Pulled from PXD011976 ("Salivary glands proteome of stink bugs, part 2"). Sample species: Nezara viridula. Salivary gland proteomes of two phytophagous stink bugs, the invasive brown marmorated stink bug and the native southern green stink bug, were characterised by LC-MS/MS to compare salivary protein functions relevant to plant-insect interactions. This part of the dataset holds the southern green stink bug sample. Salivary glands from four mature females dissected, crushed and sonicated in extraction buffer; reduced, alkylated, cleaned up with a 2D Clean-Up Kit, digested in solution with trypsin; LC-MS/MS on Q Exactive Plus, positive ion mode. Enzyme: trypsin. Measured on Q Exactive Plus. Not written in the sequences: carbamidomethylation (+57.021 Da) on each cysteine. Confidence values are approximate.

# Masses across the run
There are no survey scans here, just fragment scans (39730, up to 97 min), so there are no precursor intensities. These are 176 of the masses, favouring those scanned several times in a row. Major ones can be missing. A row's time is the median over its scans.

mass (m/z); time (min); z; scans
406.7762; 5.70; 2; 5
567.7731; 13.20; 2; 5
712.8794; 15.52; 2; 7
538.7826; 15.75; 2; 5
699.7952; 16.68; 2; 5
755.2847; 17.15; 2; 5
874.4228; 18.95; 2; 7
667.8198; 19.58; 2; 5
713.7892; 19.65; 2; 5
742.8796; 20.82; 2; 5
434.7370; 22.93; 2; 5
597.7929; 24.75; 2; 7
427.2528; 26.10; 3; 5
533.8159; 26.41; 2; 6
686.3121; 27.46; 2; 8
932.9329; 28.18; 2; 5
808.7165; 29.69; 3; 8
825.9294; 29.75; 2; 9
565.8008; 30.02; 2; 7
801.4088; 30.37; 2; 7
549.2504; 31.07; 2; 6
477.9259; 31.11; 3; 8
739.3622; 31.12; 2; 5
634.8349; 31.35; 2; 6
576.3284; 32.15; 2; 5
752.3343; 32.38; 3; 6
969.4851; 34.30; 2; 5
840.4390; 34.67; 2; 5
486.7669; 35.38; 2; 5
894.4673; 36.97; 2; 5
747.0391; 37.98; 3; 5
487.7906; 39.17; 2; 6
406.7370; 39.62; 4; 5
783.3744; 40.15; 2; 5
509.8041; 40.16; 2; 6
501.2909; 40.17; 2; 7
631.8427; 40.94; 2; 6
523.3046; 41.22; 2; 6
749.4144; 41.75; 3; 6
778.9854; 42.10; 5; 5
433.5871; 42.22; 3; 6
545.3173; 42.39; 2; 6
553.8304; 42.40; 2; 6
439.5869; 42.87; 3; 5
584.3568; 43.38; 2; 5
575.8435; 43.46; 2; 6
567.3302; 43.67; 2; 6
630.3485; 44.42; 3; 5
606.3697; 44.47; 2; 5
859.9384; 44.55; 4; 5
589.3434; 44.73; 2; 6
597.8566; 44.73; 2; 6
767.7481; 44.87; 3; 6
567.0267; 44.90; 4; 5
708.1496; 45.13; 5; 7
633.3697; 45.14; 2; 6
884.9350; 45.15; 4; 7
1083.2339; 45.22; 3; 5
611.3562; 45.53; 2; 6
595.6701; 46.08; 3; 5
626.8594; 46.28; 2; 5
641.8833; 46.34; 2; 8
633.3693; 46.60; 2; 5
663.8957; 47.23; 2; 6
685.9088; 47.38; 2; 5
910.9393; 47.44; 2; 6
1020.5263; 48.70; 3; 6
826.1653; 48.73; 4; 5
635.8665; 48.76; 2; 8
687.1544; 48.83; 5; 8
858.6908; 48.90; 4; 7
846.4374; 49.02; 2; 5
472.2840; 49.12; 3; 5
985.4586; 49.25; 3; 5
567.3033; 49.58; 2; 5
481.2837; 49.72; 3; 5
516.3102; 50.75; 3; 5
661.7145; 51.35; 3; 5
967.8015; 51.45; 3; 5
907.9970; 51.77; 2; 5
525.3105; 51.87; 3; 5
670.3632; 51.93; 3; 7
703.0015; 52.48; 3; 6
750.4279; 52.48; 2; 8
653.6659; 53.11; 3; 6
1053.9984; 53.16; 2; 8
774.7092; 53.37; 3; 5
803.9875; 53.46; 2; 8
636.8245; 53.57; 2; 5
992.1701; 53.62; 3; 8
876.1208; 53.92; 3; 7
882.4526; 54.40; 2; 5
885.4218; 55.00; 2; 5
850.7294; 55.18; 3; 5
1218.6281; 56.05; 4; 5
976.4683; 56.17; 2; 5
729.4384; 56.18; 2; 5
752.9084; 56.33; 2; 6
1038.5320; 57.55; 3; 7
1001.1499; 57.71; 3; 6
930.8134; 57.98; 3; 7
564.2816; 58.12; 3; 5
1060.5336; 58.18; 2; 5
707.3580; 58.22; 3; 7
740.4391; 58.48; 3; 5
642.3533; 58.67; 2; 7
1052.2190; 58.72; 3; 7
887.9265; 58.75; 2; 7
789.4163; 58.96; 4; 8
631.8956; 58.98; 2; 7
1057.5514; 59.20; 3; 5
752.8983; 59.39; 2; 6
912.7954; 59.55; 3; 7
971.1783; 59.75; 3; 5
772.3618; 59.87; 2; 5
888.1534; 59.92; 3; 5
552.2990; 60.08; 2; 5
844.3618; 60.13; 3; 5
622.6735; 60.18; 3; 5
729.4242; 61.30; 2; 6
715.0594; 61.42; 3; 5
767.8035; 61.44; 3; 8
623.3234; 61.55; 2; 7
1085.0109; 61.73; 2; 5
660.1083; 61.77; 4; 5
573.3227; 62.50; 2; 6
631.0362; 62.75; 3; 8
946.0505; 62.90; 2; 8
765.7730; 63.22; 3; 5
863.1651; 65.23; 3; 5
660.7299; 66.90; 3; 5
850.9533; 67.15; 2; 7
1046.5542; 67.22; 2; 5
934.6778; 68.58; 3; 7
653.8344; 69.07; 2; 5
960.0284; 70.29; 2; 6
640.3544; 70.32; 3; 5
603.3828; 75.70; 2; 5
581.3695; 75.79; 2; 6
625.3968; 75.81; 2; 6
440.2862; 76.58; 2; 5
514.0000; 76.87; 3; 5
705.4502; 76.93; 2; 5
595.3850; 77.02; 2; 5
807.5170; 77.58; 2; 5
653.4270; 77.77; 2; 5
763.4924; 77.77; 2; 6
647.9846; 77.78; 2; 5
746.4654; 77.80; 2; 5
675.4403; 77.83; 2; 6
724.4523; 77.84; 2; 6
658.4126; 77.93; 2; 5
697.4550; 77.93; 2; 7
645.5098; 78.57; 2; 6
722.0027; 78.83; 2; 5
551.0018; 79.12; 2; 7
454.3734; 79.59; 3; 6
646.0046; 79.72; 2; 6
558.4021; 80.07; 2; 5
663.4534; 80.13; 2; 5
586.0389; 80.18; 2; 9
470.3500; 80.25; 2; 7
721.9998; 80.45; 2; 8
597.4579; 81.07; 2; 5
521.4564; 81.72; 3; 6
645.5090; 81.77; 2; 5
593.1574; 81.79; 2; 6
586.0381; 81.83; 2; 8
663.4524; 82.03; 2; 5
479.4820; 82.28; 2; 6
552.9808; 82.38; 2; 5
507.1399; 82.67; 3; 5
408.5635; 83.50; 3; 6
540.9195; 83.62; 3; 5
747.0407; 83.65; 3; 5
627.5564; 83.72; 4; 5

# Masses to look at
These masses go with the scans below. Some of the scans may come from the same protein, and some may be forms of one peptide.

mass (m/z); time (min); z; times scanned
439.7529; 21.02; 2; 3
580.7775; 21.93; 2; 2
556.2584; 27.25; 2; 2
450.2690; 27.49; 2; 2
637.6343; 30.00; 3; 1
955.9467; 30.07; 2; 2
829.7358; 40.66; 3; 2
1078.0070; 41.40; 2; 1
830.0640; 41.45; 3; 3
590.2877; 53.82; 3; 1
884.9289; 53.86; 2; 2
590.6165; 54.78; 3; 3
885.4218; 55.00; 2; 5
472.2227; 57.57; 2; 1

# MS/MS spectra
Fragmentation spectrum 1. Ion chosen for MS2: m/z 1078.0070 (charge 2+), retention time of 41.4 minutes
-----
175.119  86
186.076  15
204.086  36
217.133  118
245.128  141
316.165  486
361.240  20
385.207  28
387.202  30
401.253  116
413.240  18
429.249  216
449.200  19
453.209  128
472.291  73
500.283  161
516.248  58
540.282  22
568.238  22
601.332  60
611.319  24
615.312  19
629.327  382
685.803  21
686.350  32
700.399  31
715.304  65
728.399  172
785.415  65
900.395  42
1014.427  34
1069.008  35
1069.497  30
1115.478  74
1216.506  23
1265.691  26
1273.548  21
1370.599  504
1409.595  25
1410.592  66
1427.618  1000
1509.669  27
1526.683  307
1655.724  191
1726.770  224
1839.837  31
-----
Likeliest peptide: PFALAEVGPGTTNGQFDYDR
Estimated confidence: 99%
Source protein: GH26 domain-containing protein (NEZAVI_LOCUS674, A0A9P0E386)
Ions assigned:
y(13)	1427.618
y(12)	1370.599
b(3)	316.165
b(6)	629.327
y(14)	1526.683
y(16)	1726.770
b(4)	429.249
y(15)	1655.724
b(7)	728.399
b(5)	500.283
b(2)	245.128
y(3)	453.209
a(2)	217.133
a(4)	401.253
y(1)	175.119
y(9)	1115.478
a(5)	472.291
y(13)-NH3	1410.592
y(5)	715.304
b(8)	785.415
a(6)	601.332
y(7)	900.395
precursor-H2O(2+)	1069.008
y(8)	1014.427
a(7)	700.399
y(17)	1839.837
precursor-NH3(2+)	1069.497
ALAE internal	385.207
y(14)-NH3	1509.669
y(13)-H2O	1409.595
b(6)-H2O	611.319
y(10)	1216.506
y(4)	568.238
y(11)	1273.548
y(12)(2+)	685.803
LAEV internal	413.240

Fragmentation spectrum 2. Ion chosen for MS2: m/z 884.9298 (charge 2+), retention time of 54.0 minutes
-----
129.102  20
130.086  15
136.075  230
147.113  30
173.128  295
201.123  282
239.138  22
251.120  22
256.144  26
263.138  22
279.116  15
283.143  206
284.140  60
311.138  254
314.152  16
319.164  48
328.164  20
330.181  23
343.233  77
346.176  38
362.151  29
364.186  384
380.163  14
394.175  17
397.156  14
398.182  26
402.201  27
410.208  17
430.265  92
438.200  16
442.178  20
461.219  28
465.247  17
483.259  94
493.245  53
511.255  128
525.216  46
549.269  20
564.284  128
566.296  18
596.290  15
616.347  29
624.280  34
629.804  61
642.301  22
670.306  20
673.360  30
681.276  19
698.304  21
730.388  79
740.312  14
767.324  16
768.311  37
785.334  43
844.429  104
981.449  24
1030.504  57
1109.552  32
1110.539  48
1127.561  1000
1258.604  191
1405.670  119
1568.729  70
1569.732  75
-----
Likeliest peptide: TVYFMPWNGGWSPVK
Estimated confidence: 99%
Source protein: GH26 domain-containing protein (NEZAVI_LOCUS674, A0A9P0E386)
Ions assigned:
y(10)	1127.561
b(3)	364.186
a(2)	173.128
b(2)	201.123
YF internal	311.138
immonium Y	136.075
YF-CO internal	283.143
y(11)	1258.604
b(4)	511.255
y(10)(2+)	564.284
y(12)	1405.670
y(8)	844.429
a(4)	483.259
y(4)	430.265
y(7)	730.388
y(3)	343.233
y(13)+i	1569.732
y(13)	1568.729
y(11)(2+)	629.804
PW internal	284.140
y(9)	1030.504
b(4)-H2O	493.245
y(10)-NH3	1110.539
b(3)-H2O	346.176
b(5)-H2O	624.280
y(10)-H2O	1109.552
y(1)	147.113
y(6)	673.360
y(5)	616.347
PW-CO internal	256.144
PWN internal	398.182
FM-CO internal	251.120
b(5)	642.301
VY internal	263.138
PWNGGW internal	698.304
YFM internal	442.178
y(1)-H2O	129.102
VYF internal	410.208
y(1)-NH3	130.086
FM internal	279.116

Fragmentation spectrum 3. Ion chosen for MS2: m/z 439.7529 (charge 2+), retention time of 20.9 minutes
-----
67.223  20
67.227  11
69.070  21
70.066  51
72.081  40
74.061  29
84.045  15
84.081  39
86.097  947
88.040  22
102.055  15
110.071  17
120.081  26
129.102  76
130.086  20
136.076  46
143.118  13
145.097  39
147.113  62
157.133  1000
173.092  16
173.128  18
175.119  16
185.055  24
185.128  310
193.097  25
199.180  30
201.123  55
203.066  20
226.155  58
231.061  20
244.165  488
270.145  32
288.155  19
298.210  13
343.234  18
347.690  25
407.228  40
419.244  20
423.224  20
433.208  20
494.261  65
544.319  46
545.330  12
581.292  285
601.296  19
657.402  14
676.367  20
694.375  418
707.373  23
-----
Likeliest peptide: AIISSYPK
Estimated confidence: 99%
Source protein: GH26 domain-containing protein (NEZAVI_LOCUS674, A0A9P0E386)
Ions assigned:
a(2)	157.133
immonium L/I	86.097
y(2)	244.165
y(6)	694.375
b(2)	185.128
y(5)	581.292
y(1)-H2O	129.102
y(4)	494.261
y(1)	147.113
y(2)-H2O	226.155
IS internal	201.123
immonium P	70.066
immonium Y	136.076
y(3)	407.228
immonium K-NH3	84.081
ISS-H2O internal	270.145
y(6)(2+)	347.690
y(1)-NH3	130.086
y(6)-H2O	676.367
ISS internal	288.155
IS-CO internal	173.128
b(3)	298.210

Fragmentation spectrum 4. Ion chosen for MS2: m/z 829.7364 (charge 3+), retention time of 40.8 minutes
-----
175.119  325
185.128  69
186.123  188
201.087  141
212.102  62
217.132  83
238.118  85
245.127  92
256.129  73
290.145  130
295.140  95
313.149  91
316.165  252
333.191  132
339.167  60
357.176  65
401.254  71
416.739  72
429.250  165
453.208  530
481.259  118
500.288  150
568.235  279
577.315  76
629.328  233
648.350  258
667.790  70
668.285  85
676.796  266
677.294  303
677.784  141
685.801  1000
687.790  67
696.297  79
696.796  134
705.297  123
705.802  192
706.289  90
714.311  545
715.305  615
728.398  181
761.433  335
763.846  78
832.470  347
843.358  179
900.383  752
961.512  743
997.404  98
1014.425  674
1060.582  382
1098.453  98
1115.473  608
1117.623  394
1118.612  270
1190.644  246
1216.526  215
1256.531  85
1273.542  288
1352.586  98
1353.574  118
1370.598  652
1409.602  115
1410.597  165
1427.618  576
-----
Compared with scan 1, this peptide measures about 332.19 Da heavier. Recurring here: scan 1's y(7), y(8), y(9), y(10), y(11), y(12), y(12)(2+) and y(13). Shifted by that mass: scan 1's b(2) to 577.315 (b(5) here), b(3) to 648.350 (b(6) here), b(4) to 761.433 (b(7) here), b(5) to 832.470 (b(8) here), b(6) to 961.512 (b(9) here).
Likeliest peptide: FGKPFALAEVGPGTTNGQFDYDR
Estimated confidence: 99%
Source protein: GH26 domain-containing protein (NEZAVI_LOCUS674, A0A9P0E386)
Ions assigned:
y(12)(2+)	685.801
y(7)	900.383
b(9)	961.512
y(8)	1014.425
y(12)	1370.598
y(5)	715.305
y(9)	1115.473
y(13)	1427.618
y(13)(2+)	714.311
y(3)	453.208
b(10)	1060.582
b(8)	832.470
b(7)	761.433
y(1)	175.119
y(12)-NH3(2+)	677.294
y(11)	1273.542
y(4)	568.235
y(12)-H2O(2+)	676.796
b(6)	648.350
b(3)-NH3	316.165
PFALAE internal	629.328
y(10)	1216.526
y(13)-NH3(2+)	705.802
GK internal	186.123
y(6)	843.358
y(13)-NH3	1410.597
PFAL internal	429.250
PFALA internal	500.288
AE internal	201.087
b(3)	333.191
y(2)	290.145
y(12)-NH3	1353.574
b(9)(2+)	481.259
y(13)-H2O	1409.602
y(9)-NH3	1098.453
y(12)-H2O	1352.586
y(8)-NH3	997.404
PF internal	245.127
GPGT internal	313.149
PGT-H2O internal	238.118
PF-CO internal	217.132
y(14)(2+)	763.846
b(5)	577.315
PGT internal	256.129
b(8)(2+)	416.739
AL internal	185.128
AEVG internal	357.176
GPG internal	212.102

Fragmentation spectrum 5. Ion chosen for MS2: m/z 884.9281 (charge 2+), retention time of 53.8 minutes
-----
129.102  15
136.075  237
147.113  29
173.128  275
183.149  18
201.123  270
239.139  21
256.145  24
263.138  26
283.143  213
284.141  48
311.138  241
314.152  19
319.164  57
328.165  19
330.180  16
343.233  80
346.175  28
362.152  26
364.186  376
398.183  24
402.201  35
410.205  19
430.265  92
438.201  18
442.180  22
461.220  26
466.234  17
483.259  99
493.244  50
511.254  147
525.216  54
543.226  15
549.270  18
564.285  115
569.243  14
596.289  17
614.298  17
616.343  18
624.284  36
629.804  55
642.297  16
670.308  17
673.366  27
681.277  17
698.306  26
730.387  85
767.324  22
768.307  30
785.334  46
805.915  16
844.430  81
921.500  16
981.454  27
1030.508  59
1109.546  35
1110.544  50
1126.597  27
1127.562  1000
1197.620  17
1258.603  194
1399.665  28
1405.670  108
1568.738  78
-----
The same precursor as scan 2 and at about the same time. Shared peaks include that scan's y(8), y(9), y(10), y(10)(2+), y(11), y(11)(2+), y(12) and y(13).
Likeliest peptide: TVYFMPWNGGWSPVK
Estimated confidence: 99%
Source protein: GH26 domain-containing protein (NEZAVI_LOCUS674, A0A9P0E386)
Ions assigned:
y(10)	1127.562
b(3)	364.186
a(2)	173.128
b(2)	201.123
YF internal	311.138
immonium Y	136.075
YF-CO internal	283.143
y(11)	1258.603
b(4)	511.254
y(10)(2+)	564.285
y(12)	1405.670
a(4)	483.259
y(4)	430.265
y(7)	730.387
y(8)	844.430
y(3)	343.233
y(13)	1568.738
y(9)	1030.508
y(11)(2+)	629.804
y(10)-NH3	1110.544
b(4)-H2O	493.244
PW internal	284.141
b(5)-H2O	624.284
y(10)-H2O	1109.546
y(1)	147.113
b(3)-H2O	346.175
y(6)	673.366
PWNGGW internal	698.306
VY internal	263.138
PWN internal	398.183
PW-CO internal	256.145
YFM internal	442.180
VYF internal	410.205
y(5)	616.343
a(5)	614.298
b(5)	642.297
y(1)-H2O	129.102

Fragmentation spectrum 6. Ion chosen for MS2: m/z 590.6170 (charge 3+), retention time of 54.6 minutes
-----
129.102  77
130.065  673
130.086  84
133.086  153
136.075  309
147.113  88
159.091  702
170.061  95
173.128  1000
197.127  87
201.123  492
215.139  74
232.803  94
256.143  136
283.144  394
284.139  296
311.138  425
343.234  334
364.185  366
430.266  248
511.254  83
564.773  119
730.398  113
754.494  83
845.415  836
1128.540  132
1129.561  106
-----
Against scan 2, the neutral mass is about 0.98 Da heavier. Recurring here: that scan's b(2), b(3), b(4), y(1), y(3) and y(4). Moved by the same mass, divided by the ion's charge: scan 2's y(8) to 845.415, y(10) to 1128.540, y(10)(2+) to 564.773.
Likeliest peptide: TVYFMPWN(+0.98)GGWSPVK
Estimated confidence: 90%
Source protein: GH26 domain-containing protein (NEZAVI_LOCUS674, A0A9P0E386)
Ions assigned:
a(2)	173.128
y(8)	845.415
immonium W	159.091
b(2)	201.123
YF internal	311.138
YF-CO internal	283.144
b(3)	364.185
y(3)	343.234
immonium Y	136.075
PW internal	284.139
y(4)	430.266
PW-CO internal	256.143
y(10)	1128.540
y(10)(2+)	564.773
y(1)	147.113
PV internal	197.127
y(1)-NH3	130.086
b(4)	511.254
y(1)-H2O	129.102

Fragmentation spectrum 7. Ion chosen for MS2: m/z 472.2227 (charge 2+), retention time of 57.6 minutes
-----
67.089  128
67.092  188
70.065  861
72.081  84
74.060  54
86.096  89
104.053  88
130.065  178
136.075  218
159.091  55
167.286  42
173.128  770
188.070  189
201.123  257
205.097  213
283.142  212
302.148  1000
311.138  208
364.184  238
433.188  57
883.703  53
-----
Against scan 5, the neutral mass is about 825.41 Da lighter. Shared peaks include scan 5's b(2) and b(3). Moved by the same mass: scan 5's y(9) to 205.097 (y(1) here), y(10) to 302.148 (y(2) here), y(11) to 433.188 (y(3) here).
Likeliest peptide: TVYFMPW
Estimated confidence: 98%
Source protein: GH26 domain-containing protein (NEZAVI_LOCUS674, A0A9P0E386)
Ions assigned:
y(2)	302.148
immonium P	70.065
a(2)	173.128
b(2)	201.123
b(3)	364.184
immonium Y	136.075
y(1)	205.097
YF-CO internal	283.142
YF internal	311.138
immonium M	104.053
immonium V	72.081
y(3)	433.188
immonium W	159.091
a(1)	74.060

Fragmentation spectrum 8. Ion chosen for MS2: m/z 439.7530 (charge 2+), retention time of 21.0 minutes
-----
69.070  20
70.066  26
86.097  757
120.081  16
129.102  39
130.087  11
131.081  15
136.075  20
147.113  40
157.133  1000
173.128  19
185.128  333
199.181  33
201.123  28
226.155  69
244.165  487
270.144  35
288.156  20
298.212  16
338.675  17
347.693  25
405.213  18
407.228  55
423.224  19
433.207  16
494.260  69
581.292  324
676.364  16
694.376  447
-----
Same precursor as scan 3 and at about the same time. Shared peaks include that scan's b(3), y(1), y(2), y(3), y(4), y(5), y(6) and y(6)(2+).
Likeliest peptide: AIISSYPK
Estimated confidence: 99%
Source protein: GH26 domain-containing protein (NEZAVI_LOCUS674, A0A9P0E386)
Ions assigned:
a(2)	157.133
immonium L/I	86.097
y(2)	244.165
y(6)	694.376
b(2)	185.128
y(5)	581.292
y(2)-H2O	226.155
y(4)	494.260
y(3)	407.228
y(1)	147.113
y(1)-H2O	129.102
ISS-H2O internal	270.144
IS internal	201.123
immonium P	70.066
y(6)(2+)	347.693
ISS internal	288.156
immonium Y	136.075
IS-CO internal	173.128
y(6)-H2O	676.364
b(3)	298.212
y(1)-NH3	130.087

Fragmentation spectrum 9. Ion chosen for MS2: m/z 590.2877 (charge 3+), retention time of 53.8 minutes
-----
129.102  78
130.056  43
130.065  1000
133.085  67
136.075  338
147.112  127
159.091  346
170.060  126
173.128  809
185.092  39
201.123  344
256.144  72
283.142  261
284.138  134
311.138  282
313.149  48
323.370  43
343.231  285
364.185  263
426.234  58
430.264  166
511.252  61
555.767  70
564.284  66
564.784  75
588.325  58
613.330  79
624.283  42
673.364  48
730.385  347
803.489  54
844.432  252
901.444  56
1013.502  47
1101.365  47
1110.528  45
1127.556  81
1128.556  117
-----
Same neutral mass as scan 5, at another charge and at about the same time. The peaks in common include scan 5's y(1), y(3), y(4), y(6), y(7), y(8), y(10) and y(10)(2+).
Likeliest peptide: TVYFMPWNGGWSPVK
Estimated confidence: 99%
Source protein: GH26 domain-containing protein (NEZAVI_LOCUS674, A0A9P0E386)
Ions assigned:
a(2)	173.128
y(7)	730.385
immonium W	159.091
b(2)	201.123
immonium Y	136.075
y(3)	343.231
YF internal	311.138
b(3)	364.185
YF-CO internal	283.142
y(8)	844.432
y(4)	430.264
PW internal	284.138
y(1)	147.112
y(10)	1127.556
y(1)-H2O	129.102
y(10)(2+)+i	564.784
PW-CO internal	256.144
y(10)-NH3(2+)	555.767
y(10)(2+)	564.284
b(4)	511.252
y(6)	673.364
y(10)-NH3	1110.528
b(5)-H2O	624.283
SP internal	185.092

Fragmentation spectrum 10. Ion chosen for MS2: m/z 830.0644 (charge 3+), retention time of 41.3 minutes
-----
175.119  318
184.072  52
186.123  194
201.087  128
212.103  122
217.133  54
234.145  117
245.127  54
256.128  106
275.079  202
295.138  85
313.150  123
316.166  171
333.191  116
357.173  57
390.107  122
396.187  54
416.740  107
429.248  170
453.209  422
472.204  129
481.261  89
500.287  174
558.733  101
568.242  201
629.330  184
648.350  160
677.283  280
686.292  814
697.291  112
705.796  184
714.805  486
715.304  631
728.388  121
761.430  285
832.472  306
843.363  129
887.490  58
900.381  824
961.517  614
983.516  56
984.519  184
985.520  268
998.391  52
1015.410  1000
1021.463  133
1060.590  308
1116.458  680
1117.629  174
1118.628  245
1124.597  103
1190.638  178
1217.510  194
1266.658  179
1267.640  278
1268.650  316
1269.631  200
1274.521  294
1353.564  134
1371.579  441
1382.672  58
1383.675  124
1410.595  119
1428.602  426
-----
Compared with scan 4, this peptide measures about 0.98 Da heavier. The peaks in common include scan 4's b(9)(2+), b(10), y(1), y(3), y(4), y(5), y(6) and y(7). Moved by the same mass: that scan's y(8) to 1015.410, y(9) to 1116.458, y(10) to 1217.510, y(11) to 1274.521, y(12) to 1371.579.
Likeliest peptide: FGKPFALAEVGPGTTN(+0.98)GQFDYDR
Estimated confidence: 99%
Source protein: GH26 domain-containing protein (NEZAVI_LOCUS674, A0A9P0E386)
Ions assigned:
y(8)	1015.410
y(7)	900.381
y(12)(2+)	686.292
y(9)	1116.458
y(5)	715.304
b(9)	961.517
y(13)(2+)	714.805
y(12)	1371.579
y(13)	1428.602
y(3)	453.209
y(1)	175.119
b(10)	1060.590
b(8)	832.472
y(11)	1274.521
b(7)	761.430
y(12)-H2O(2+)	677.283
y(4)	568.242
GK internal	186.123
y(10)	1217.510
PFALAE internal	629.330
y(13)-H2O(2+)	705.796
PFALA internal	500.287
b(3)-NH3	316.166
PFAL internal	429.248
b(6)	648.350
y(12)-H2O	1353.564
y(19)-NH3(2+)	1021.463
PGTTN(+0.98) internal	472.204
y(6)	843.363
AE internal	201.087
GPGT internal	313.150
GPG internal	212.103
b(15)-H2O(2+)	728.388
y(13)-H2O	1410.595
b(3)	333.191
y(5)-H2O	697.291
b(8)(2+)	416.740
PGT internal	256.128
y(9)(2+)	558.733
b(9)(2+)	481.261
PF-CO internal	217.133
PF internal	245.127
y(8)-NH3	998.391

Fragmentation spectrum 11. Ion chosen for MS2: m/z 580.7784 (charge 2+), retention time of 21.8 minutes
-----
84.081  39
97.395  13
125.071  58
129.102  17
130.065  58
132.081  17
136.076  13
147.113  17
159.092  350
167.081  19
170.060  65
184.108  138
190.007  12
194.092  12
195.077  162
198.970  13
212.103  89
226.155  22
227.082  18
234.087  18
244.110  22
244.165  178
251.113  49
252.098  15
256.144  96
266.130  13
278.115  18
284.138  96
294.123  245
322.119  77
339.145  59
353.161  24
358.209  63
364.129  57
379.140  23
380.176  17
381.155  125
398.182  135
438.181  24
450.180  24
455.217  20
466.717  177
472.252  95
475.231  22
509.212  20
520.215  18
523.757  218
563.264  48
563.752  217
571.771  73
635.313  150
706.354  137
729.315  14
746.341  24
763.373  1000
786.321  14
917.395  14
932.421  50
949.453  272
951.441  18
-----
Likeliest peptide: NPWGAYNNPK
Estimated confidence: 99%
Source protein: GH26 domain-containing protein (NEZAVI_LOCUS674, A0A9P0E386)
Ions assigned:
y(7)	763.373
immonium W	159.092
y(8)	949.453
y(9)(2+)	523.757
y(2)	244.165
y(8)-NH3(2+)	466.717
b(2)-NH3	195.077
y(5)	635.313
a(2)	184.108
y(6)	706.354
b(3)	398.182
b(3)-NH3	381.155
PW internal	284.138
PW-CO internal	256.144
y(4)	472.252
b(2)	212.103
precursor-H2O(2+)	571.771
y(3)	358.209
y(8)-NH3	932.421
immonium K-NH3	84.081
b(4)-NH3	438.181
y(7)-NH3	746.341
WG internal	244.110
y(2)-H2O	226.155
y(8)(2+)	475.231
b(5)-NH3	509.212
YN internal	278.115
b(3)-H2O	380.176
y(1)	147.113
y(1)-H2O	129.102
b(8)	917.395
b(7)-NH3	786.321
immonium Y	136.076
b(2)-H2O	194.092

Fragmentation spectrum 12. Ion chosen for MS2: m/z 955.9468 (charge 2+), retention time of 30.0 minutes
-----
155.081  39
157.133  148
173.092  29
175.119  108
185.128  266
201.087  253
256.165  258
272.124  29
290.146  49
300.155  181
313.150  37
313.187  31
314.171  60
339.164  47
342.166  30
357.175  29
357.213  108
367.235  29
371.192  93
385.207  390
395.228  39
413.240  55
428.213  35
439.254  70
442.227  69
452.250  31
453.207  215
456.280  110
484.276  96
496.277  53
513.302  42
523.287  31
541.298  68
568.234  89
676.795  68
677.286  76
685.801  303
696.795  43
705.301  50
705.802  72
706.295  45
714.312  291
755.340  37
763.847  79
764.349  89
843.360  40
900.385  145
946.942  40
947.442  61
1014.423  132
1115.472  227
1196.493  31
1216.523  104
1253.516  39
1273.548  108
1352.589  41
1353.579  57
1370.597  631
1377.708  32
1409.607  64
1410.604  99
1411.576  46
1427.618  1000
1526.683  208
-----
Relative to scan 1, the neutral mass is about 244.12 Da lighter. Shared peaks include scan 1's y(8), y(9), y(10), y(11), y(12), y(12)(2+), y(13) and y(14). Moved by the same mass: that scan's b(4) to 185.128 (b(2) here), b(5) to 256.165 (b(3) here), b(6) to 385.207 (b(4) here), b(7) to 484.276 (b(5) here), b(8) to 541.298 (b(6) here).
Likeliest peptide: ALAEVGPGTTNGQFDYDR
Estimated confidence: 99%
Source protein: GH26 domain-containing protein (NEZAVI_LOCUS674, A0A9P0E386)
Ions assigned:
y(13)	1427.618
y(12)	1370.597
b(4)	385.207
y(12)(2+)	685.801
y(13)(2+)	714.312
b(2)	185.128
b(3)	256.165
AE internal	201.087
y(9)	1115.472
y(3)	453.207
y(14)	1526.683
AEV internal	300.155
a(2)	157.133
y(7)	900.385
y(8)	1014.423
a(5)	456.280
a(4)	357.213
y(1)	175.119
y(11)	1273.548
y(10)	1216.523
y(13)-H2O+i	1410.604
b(5)	484.276
y(4)	568.234
y(14)(2+)+i	764.349
y(14)(2+)	763.847
y(12)-NH3(2+)	677.286
y(13)-NH3(2+)	705.802
y(12)-H2O(2+)	676.795
b(6)	541.298
y(13)-H2O	1409.607
precursor-H2O(2+)+i	947.442
LAE internal	314.171
y(12)-NH3	1353.579
LAEV internal	413.240
y(13)-H2O(2+)	705.301
y(2)	290.146
a(6)	513.302
y(12)-H2O	1352.589
precursor-H2O(2+)	946.942
y(6)	843.360
GP internal	155.081
GPGT internal	313.150
y(14)-NH3(2+)	755.340
b(6)-H2O	523.287
AE-CO internal	173.092
AEVG internal	357.175

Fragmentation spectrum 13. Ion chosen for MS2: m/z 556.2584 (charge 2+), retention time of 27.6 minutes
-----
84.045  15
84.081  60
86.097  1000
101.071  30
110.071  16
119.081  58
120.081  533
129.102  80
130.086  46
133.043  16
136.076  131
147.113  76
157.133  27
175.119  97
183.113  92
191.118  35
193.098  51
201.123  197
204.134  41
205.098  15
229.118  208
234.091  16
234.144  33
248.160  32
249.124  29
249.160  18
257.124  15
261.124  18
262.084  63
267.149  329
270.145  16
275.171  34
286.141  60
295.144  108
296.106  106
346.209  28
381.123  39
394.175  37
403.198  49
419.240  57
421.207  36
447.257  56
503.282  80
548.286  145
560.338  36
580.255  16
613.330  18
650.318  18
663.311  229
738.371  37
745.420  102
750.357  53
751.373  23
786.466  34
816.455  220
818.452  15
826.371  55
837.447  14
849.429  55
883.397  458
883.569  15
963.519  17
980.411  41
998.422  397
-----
Likeliest peptide: IN(+0.98)GYDEMIR
Estimated confidence: 99%
Source protein: GH26 domain-containing protein (NEZAVI_LOCUS674, A0A9P0E386)
Ions assigned:
immonium L/I	86.097
y(7)	883.397
y(8)	998.422
y(5)	663.311
b(2)	229.118
a(2)	201.123
y(4)	548.286
immonium Y	136.076
y(1)	175.119
b(3)	286.141
y(3)	419.240
y(6)	826.371
y(8)-H2O	980.411
immonium E-H2O	84.045

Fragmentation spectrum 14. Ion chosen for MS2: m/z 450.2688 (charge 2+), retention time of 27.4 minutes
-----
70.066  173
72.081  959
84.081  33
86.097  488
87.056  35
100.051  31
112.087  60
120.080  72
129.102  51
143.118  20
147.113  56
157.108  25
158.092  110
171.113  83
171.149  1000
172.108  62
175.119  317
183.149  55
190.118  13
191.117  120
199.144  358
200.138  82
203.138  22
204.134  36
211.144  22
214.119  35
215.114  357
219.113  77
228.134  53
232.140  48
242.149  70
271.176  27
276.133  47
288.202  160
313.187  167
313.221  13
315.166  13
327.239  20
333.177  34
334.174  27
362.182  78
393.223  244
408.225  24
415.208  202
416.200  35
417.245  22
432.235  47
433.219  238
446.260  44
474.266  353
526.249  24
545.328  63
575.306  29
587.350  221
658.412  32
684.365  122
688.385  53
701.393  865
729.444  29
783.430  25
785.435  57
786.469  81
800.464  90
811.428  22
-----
Likeliest peptide: VVNLGELR
Estimated confidence: 99%
Source protein: GH26 domain-containing protein (NEZAVI_LOCUS674, A0A9P0E386)
Ions assigned:
a(2)	171.149
immonium V	72.081
y(6)	701.393
immonium L/I	86.097
b(2)	199.144
y(4)	474.266
y(1)	175.119
y(5)	587.350
b(3)	313.187
y(2)	288.202
y(6)-NH3	684.365
y(1)-NH3	158.092
y(7)	800.464
NL-CO internal	200.138
immonium R-NH3	112.087
NL internal	228.134
VN internal	214.119
immonium N	87.056
y(2)-NH3	271.176
y(1)-H2O	157.108
y(7)-NH3	783.430
y(3)	417.245
Apparently also in the isolation window: LGALVIEGK, charge 2, m/z 450.28; its peaks: y(1) 147.113, b(2) 171.113, y(2) 204.134, b(3) 242.149, y(3) 333.177, y(4) 446.260, y(5) 545.328, y(6) 658.412, y(8) 786.469

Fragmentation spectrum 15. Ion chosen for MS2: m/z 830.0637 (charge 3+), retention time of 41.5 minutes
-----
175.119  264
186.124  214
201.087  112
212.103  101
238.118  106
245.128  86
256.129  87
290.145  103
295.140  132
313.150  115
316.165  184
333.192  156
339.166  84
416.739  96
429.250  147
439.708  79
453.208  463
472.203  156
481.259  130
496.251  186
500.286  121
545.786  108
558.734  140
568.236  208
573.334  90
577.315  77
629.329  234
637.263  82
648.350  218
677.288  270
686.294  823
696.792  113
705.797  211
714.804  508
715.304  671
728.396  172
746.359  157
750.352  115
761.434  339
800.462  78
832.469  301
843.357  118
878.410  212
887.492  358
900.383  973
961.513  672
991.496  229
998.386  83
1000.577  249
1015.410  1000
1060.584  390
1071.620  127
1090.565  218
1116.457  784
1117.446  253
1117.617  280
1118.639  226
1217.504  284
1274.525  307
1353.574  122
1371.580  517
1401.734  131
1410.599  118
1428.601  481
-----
Same precursor as scan 10 and at about the same time. Shared peaks include scan 10's y(9), y(9)(2+), y(10), y(11), y(12), y(12)(2+), y(13) and y(13)(2+).
Likeliest peptide: FGKPFALAEVGPGTTN(+0.98)GQFDYDR
Estimated confidence: 99%
Source protein: GH26 domain-containing protein (NEZAVI_LOCUS674, A0A9P0E386)
Ions assigned:
y(8)	1015.410
y(7)	900.383
y(12)(2+)	686.294
y(9)	1116.457
b(9)	961.513
y(5)	715.304
y(12)	1371.580
y(13)(2+)	714.804
y(13)	1428.601
y(3)	453.208
b(10)	1060.584
b(7)	761.434
y(11)	1274.525
b(8)	832.469
y(10)	1217.504
y(12)-H2O(2+)	677.288
y(1)	175.119
PFALAE internal	629.329
b(6)	648.350
GK internal	186.124
y(13)-H2O(2+)	705.797
y(4)	568.236
b(3)-NH3	316.165
PGTTN(+0.98) internal	472.203
b(3)	333.192
PFAL internal	429.250
y(9)(2+)	558.734
b(9)(2+)	481.259
y(12)-H2O	1353.574
PFALA internal	500.286
y(13)-H2O	1410.599
y(6)	843.357
GPGT internal	313.150
AE internal	201.087
PGT-H2O internal	238.118
y(2)	290.145
GPG internal	212.103
b(8)(2+)	416.739
PGT internal	256.129
PF internal	245.128
y(8)-NH3	998.386
b(5)	577.315

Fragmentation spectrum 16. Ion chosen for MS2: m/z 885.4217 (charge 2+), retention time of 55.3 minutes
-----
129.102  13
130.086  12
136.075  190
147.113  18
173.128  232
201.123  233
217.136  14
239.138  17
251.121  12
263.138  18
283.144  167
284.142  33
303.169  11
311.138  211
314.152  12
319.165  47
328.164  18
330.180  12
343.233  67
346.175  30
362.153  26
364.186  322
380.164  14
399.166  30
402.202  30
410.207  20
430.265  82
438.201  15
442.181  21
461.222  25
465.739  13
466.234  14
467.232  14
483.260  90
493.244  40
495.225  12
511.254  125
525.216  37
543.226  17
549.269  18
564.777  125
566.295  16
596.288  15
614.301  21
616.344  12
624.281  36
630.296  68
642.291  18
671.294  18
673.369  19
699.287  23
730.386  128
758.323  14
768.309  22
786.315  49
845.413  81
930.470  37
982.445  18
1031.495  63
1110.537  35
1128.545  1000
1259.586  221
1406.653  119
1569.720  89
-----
The same neutral mass as scan 6, at another charge. The peaks in common include scan 6's b(3), b(4), y(1), y(3), y(4), y(8), y(10) and y(10)(2+).
Likeliest peptide: TVYFMPWN(+0.98)GGWSPVK
Estimated confidence: 99%
Source protein: GH26 domain-containing protein (NEZAVI_LOCUS674, A0A9P0E386)
Ions assigned:
y(10)	1128.545
b(3)	364.186
b(2)	201.123
a(2)	173.128
y(11)	1259.586
YF internal	311.138
immonium Y	136.075
YF-CO internal	283.144
y(7)	730.386
b(4)	511.254
y(10)(2+)	564.777
y(12)	1406.653
a(4)	483.260
y(13)	1569.720
y(4)	430.265
y(8)	845.413
y(11)(2+)	630.296
y(3)	343.233
y(9)	1031.495
b(4)-H2O	493.244
b(5)-H2O	624.281
y(10)-H2O	1110.537
PW internal	284.142
PWN(+0.98) internal	399.166
b(3)-H2O	346.175
PWN(+0.98)GGW internal	699.287
YFM internal	442.181
a(5)	614.301
VYF internal	410.207
y(6)	673.369
b(5)	642.291
y(1)	147.113
VY internal	263.138
y(1)-H2O	129.102
y(1)-NH3	130.086
y(5)	616.344

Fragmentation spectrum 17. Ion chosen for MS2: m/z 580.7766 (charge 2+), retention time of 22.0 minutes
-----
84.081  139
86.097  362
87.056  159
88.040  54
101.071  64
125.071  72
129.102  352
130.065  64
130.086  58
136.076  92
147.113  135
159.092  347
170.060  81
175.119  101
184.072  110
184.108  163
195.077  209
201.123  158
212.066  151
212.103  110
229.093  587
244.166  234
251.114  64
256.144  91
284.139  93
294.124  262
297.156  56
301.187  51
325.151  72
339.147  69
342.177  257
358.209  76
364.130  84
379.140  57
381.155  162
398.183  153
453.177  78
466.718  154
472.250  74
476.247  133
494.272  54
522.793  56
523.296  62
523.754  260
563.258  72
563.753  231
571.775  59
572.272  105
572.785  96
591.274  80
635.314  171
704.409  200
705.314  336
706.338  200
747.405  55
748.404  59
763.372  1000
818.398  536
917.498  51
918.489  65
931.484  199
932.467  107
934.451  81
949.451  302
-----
The same precursor as scan 11 and at about the same time. Shared peaks include that scan's y(1), y(2), y(3), y(4), y(5), y(7), y(8) and y(9)(2+).
Likeliest peptide: NPWGAYNNPK
Estimated confidence: 99%
Source protein: GH26 domain-containing protein (NEZAVI_LOCUS674, A0A9P0E386)
Ions assigned:
y(7)	763.372
y(1)-H2O	129.102
immonium W	159.092
y(8)	949.451
y(9)(2+)	523.754
y(2)	244.166
b(2)-NH3	195.077
y(5)	635.314
a(2)	184.108
b(3)-NH3	381.155
a(1)	87.056
y(8)-NH3(2+)	466.718
b(3)	398.183
immonium K-NH3	84.081
y(1)	147.113
b(2)	212.103
immonium Y	136.076
y(3)	358.209
y(4)	472.250
precursor-H2O(2+)	571.775
y(1)-NH3	130.086

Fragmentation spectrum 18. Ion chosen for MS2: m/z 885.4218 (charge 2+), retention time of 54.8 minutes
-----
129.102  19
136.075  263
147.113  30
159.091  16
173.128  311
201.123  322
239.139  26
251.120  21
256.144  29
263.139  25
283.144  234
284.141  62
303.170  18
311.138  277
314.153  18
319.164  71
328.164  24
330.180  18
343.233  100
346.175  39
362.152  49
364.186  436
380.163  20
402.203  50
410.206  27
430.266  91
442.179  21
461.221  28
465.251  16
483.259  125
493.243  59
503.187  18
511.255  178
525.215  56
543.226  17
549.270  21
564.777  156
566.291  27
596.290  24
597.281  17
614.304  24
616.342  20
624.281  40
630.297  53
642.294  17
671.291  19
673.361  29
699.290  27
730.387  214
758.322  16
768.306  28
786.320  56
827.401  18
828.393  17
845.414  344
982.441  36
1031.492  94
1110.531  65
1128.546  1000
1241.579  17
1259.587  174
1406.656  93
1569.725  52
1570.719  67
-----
Same neutral mass as scan 6, in a different charge state and at about the same time. Shared peaks include that scan's b(3), b(4), y(1), y(3), y(4), y(8), y(10) and y(10)(2+).
Likeliest peptide: TVYFMPWN(+0.98)GGWSPVK
Estimated confidence: 99%
Source protein: GH26 domain-containing protein (NEZAVI_LOCUS674, A0A9P0E386)
Ions assigned:
y(10)	1128.546
b(3)	364.186
y(8)	845.414
b(2)	201.123
a(2)	173.128
YF internal	311.138
immonium Y	136.075
YF-CO internal	283.144
y(7)	730.387
b(4)	511.255
y(11)	1259.587
y(10)(2+)	564.777
a(4)	483.259
y(3)	343.233
y(9)	1031.492
y(12)	1406.656
y(4)	430.266
y(13)+i	1570.719
y(10)-H2O	1110.531
PW internal	284.141
b(4)-H2O	493.243
y(11)(2+)	630.297
y(13)	1569.725
b(5)-H2O	624.281
b(3)-H2O	346.175
y(1)	147.113
y(6)	673.361
PW-CO internal	256.144
PWN(+0.98)GGW internal	699.290
VYF internal	410.206
VY internal	263.139
a(5)	614.304
YFM internal	442.179
y(5)	616.342
y(1)-H2O	129.102
y(8)-H2O	827.401
b(5)	642.294
y(8)-NH3	828.393
y(11)-H2O	1241.579
immonium W	159.091

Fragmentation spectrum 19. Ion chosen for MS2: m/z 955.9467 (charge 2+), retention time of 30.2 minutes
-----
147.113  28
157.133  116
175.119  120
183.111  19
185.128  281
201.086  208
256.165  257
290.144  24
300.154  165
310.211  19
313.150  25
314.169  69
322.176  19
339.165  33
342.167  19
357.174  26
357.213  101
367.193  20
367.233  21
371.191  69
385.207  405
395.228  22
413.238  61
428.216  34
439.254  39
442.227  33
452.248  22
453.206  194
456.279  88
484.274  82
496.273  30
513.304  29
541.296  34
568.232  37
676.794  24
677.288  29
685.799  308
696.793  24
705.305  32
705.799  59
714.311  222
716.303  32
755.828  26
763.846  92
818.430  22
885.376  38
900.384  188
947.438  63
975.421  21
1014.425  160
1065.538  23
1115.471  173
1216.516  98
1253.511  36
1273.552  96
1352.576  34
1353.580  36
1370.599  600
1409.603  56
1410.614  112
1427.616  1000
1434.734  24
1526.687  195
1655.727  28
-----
The same precursor as scan 12 and at about the same time. Shared peaks include scan 12's y(10), y(11), y(12), y(12)(2+), y(13), y(13)(2+), y(14) and y(14)(2+).
Likeliest peptide: ALAEVGPGTTNGQFDYDR
Estimated confidence: 99%
Source protein: GH26 domain-containing protein (NEZAVI_LOCUS674, A0A9P0E386)
Ions assigned:
y(13)	1427.616
y(12)	1370.599
b(4)	385.207
y(12)(2+)	685.799
b(2)	185.128
b(3)	256.165
y(13)(2+)	714.311
AE internal	201.086
y(14)	1526.687
y(3)	453.206
y(7)	900.384
y(9)	1115.471
AEV internal	300.154
y(8)	1014.425
y(1)	175.119
a(2)	157.133
a(4)	357.213
y(10)	1216.516
y(11)	1273.552
y(14)(2+)	763.846
a(5)	456.279
b(5)	484.274
LAE internal	314.169
precursor-NH3(2+)	947.438
LAEV internal	413.238
y(13)-NH3(2+)	705.799
y(13)-H2O	1409.603
y(4)	568.232
y(12)-NH3	1353.580
y(12)-H2O	1352.576
b(6)	541.296
y(13)-H2O(2+)	705.305
a(6)	513.304
y(12)-NH3(2+)	677.288
y(15)	1655.727
AEVG internal	357.174
GPGT internal	313.150
y(12)-H2O(2+)	676.794
y(2)	290.144
b(4)-H2O	367.193

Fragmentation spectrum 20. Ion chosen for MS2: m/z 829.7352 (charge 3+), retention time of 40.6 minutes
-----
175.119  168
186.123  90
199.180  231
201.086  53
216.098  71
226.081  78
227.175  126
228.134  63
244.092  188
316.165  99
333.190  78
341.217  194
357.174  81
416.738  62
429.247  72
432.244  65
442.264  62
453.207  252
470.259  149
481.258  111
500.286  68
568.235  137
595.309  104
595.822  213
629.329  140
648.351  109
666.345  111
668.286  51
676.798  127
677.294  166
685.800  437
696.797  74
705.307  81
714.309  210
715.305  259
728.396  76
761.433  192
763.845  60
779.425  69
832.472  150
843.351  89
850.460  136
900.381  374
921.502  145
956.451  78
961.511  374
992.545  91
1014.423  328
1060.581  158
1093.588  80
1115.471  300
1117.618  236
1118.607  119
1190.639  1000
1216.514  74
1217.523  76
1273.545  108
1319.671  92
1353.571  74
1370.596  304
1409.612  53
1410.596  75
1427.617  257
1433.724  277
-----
The same precursor as scan 4 and at about the same time. The peaks in common include that scan's y(9), y(10), y(11), y(12), y(12)(2+), y(13), y(13)(2+) and y(14)(2+).
Likeliest peptide: FGKPFALAEVGPGTTNGQFDYDR
Estimated confidence: 99%
Source protein: GH26 domain-containing protein (NEZAVI_LOCUS674, A0A9P0E386)
Ions assigned:
y(12)(2+)	685.800
y(7)	900.381
b(9)	961.511
y(8)	1014.423
y(12)	1370.596
y(9)	1115.471
y(5)	715.305
y(13)	1427.617
y(3)	453.207
y(13)(2+)	714.309
b(7)	761.433
y(1)	175.119
y(12)-NH3(2+)	677.294
b(10)	1060.581
b(8)	832.472
PFALAE internal	629.329
y(4)	568.235
y(12)-H2O(2+)	676.798
b(9)(2+)	481.258
b(6)	648.351
y(11)	1273.545
b(3)-NH3	316.165
GK internal	186.123
y(6)	843.351
AEVG internal	357.174
y(13)-H2O(2+)	705.307
b(3)	333.190
y(10)+i	1217.523
y(13)-NH3	1410.596
y(12)-NH3	1353.571
y(10)	1216.514
PFAL internal	429.247
TN internal	216.098
PFALA internal	500.286
b(8)(2+)	416.738
y(14)(2+)	763.845
AE internal	201.086
y(13)-H2O	1409.612

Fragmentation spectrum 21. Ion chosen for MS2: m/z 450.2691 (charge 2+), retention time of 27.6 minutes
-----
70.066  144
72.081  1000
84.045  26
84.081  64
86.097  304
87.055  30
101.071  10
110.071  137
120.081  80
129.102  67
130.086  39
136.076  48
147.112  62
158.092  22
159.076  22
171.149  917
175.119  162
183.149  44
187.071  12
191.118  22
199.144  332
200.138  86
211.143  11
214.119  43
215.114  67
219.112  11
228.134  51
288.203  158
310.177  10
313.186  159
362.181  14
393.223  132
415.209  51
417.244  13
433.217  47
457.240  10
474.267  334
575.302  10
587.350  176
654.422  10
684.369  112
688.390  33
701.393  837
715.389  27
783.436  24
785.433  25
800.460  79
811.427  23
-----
Same precursor as scan 14 and at about the same time. Shared peaks include that scan's b(3), y(1), y(2), y(3), y(4), y(5), y(6) and y(7).
Likeliest peptide: VVNLGELR
Estimated confidence: 99%
Source protein: GH26 domain-containing protein (NEZAVI_LOCUS674, A0A9P0E386)
Ions assigned:
immonium V	72.081
a(2)	171.149
y(6)	701.393
y(4)	474.267
b(2)	199.144
immonium L/I	86.097
y(5)	587.350
y(1)	175.119
b(3)	313.186
y(2)	288.203
y(6)-NH3	684.369
NL-CO internal	200.138
y(7)	800.460
NL internal	228.134
VN internal	214.119
immonium N	87.055
immonium E-H2O	84.045
y(7)-NH3	783.436
GE-CO internal	159.076
y(1)-NH3	158.092
y(3)	417.244
GE internal	187.071
y(4)-NH3	457.240

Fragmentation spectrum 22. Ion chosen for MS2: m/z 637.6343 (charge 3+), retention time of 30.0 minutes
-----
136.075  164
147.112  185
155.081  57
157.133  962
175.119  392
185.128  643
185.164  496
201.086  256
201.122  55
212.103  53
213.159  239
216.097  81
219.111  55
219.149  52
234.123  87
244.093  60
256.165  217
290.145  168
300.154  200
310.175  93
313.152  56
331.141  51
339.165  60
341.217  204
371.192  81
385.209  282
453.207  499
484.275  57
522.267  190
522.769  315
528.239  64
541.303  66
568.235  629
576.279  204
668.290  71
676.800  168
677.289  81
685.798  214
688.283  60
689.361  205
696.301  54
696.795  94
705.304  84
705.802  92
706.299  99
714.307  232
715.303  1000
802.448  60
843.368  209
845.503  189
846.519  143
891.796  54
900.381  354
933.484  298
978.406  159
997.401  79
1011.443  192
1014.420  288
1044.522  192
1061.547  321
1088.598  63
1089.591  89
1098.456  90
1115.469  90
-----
Same neutral mass as scan 12, in a different charge state and at about the same time. The peaks in common include that scan's y(3), y(4), y(6), y(7), y(8), y(9), y(12)(2+) and y(13)(2+).
Likeliest peptide: ALAEVGPGTTNGQFDYDR
Estimated confidence: 99%
Source protein: GH26 domain-containing protein (NEZAVI_LOCUS674, A0A9P0E386)
Ions assigned:
y(5)	715.303
a(2)	157.133
b(2)	185.128
y(4)	568.235
y(3)	453.207
y(1)	175.119
y(7)	900.381
y(8)	1014.420
b(4)	385.209
AE internal	201.086
y(13)(2+)	714.307
b(3)	256.165
y(12)(2+)	685.798
y(6)	843.368
AEV internal	300.154
y(12)-H2O(2+)	676.800
y(2)	290.145
immonium Y	136.075
y(13)-NH3(2+)+i	706.299
y(13)-NH3(2+)	705.802
y(9)-NH3	1098.456
y(9)	1115.469
y(13)-H2O(2+)	705.304
y(12)-NH3(2+)	677.289
TN internal	216.097
y(8)-NH3	997.401
b(6)	541.303
PGTTNG internal	528.239
GP internal	155.081
b(5)	484.275
GPGT internal	313.152
GPG internal	212.103

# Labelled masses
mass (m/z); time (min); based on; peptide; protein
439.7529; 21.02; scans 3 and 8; AIISSYPK; GH26 domain-containing protein (A0A9P0E386)
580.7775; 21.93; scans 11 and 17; NPWGAYNNPK; GH26 domain-containing protein (A0A9P0E386)
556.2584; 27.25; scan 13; IN(+0.98)GYDEMIR; GH26 domain-containing protein (A0A9P0E386)
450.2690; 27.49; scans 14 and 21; VVNLGELR; GH26 domain-containing protein (A0A9P0E386)
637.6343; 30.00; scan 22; ALAEVGPGTTNGQFDYDR; GH26 domain-containing protein (A0A9P0E386)
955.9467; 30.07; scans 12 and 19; ALAEVGPGTTNGQFDYDR; GH26 domain-containing protein (A0A9P0E386)
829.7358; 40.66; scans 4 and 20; FGKPFALAEVGPGTTNGQFDYDR; GH26 domain-containing protein (A0A9P0E386)
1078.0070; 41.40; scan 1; PFALAEVGPGTTNGQFDYDR; GH26 domain-containing protein (A0A9P0E386)
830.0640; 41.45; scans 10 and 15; FGKPFALAEVGPGTTN(+0.98)GQFDYDR; GH26 domain-containing protein (A0A9P0E386)
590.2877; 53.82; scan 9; TVYFMPWNGGWSPVK; GH26 domain-containing protein (A0A9P0E386)
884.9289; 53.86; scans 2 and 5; TVYFMPWNGGWSPVK; GH26 domain-containing protein (A0A9P0E386)
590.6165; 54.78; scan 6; TVYFMPWN(+0.98)GGWSPVK; GH26 domain-containing protein (A0A9P0E386)
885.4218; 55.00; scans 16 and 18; TVYFMPWN(+0.98)GGWSPVK; GH26 domain-containing protein (A0A9P0E386)
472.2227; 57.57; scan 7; TVYFMPW; GH26 domain-containing protein (A0A9P0E386)

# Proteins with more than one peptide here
- Scans 1, 2, 3, 4, 5, 6, 7, 8, 9, 10, 11, 12, 13, 14, 15, 16, 17, 18, 19, 20, 21 and 22: 9 peptides of GH26 domain-containing protein (NEZAVI_LOCUS674, A0A9P0E386). These scans cover residues 272-303, 307-329 and 332-349 of its 351 residues.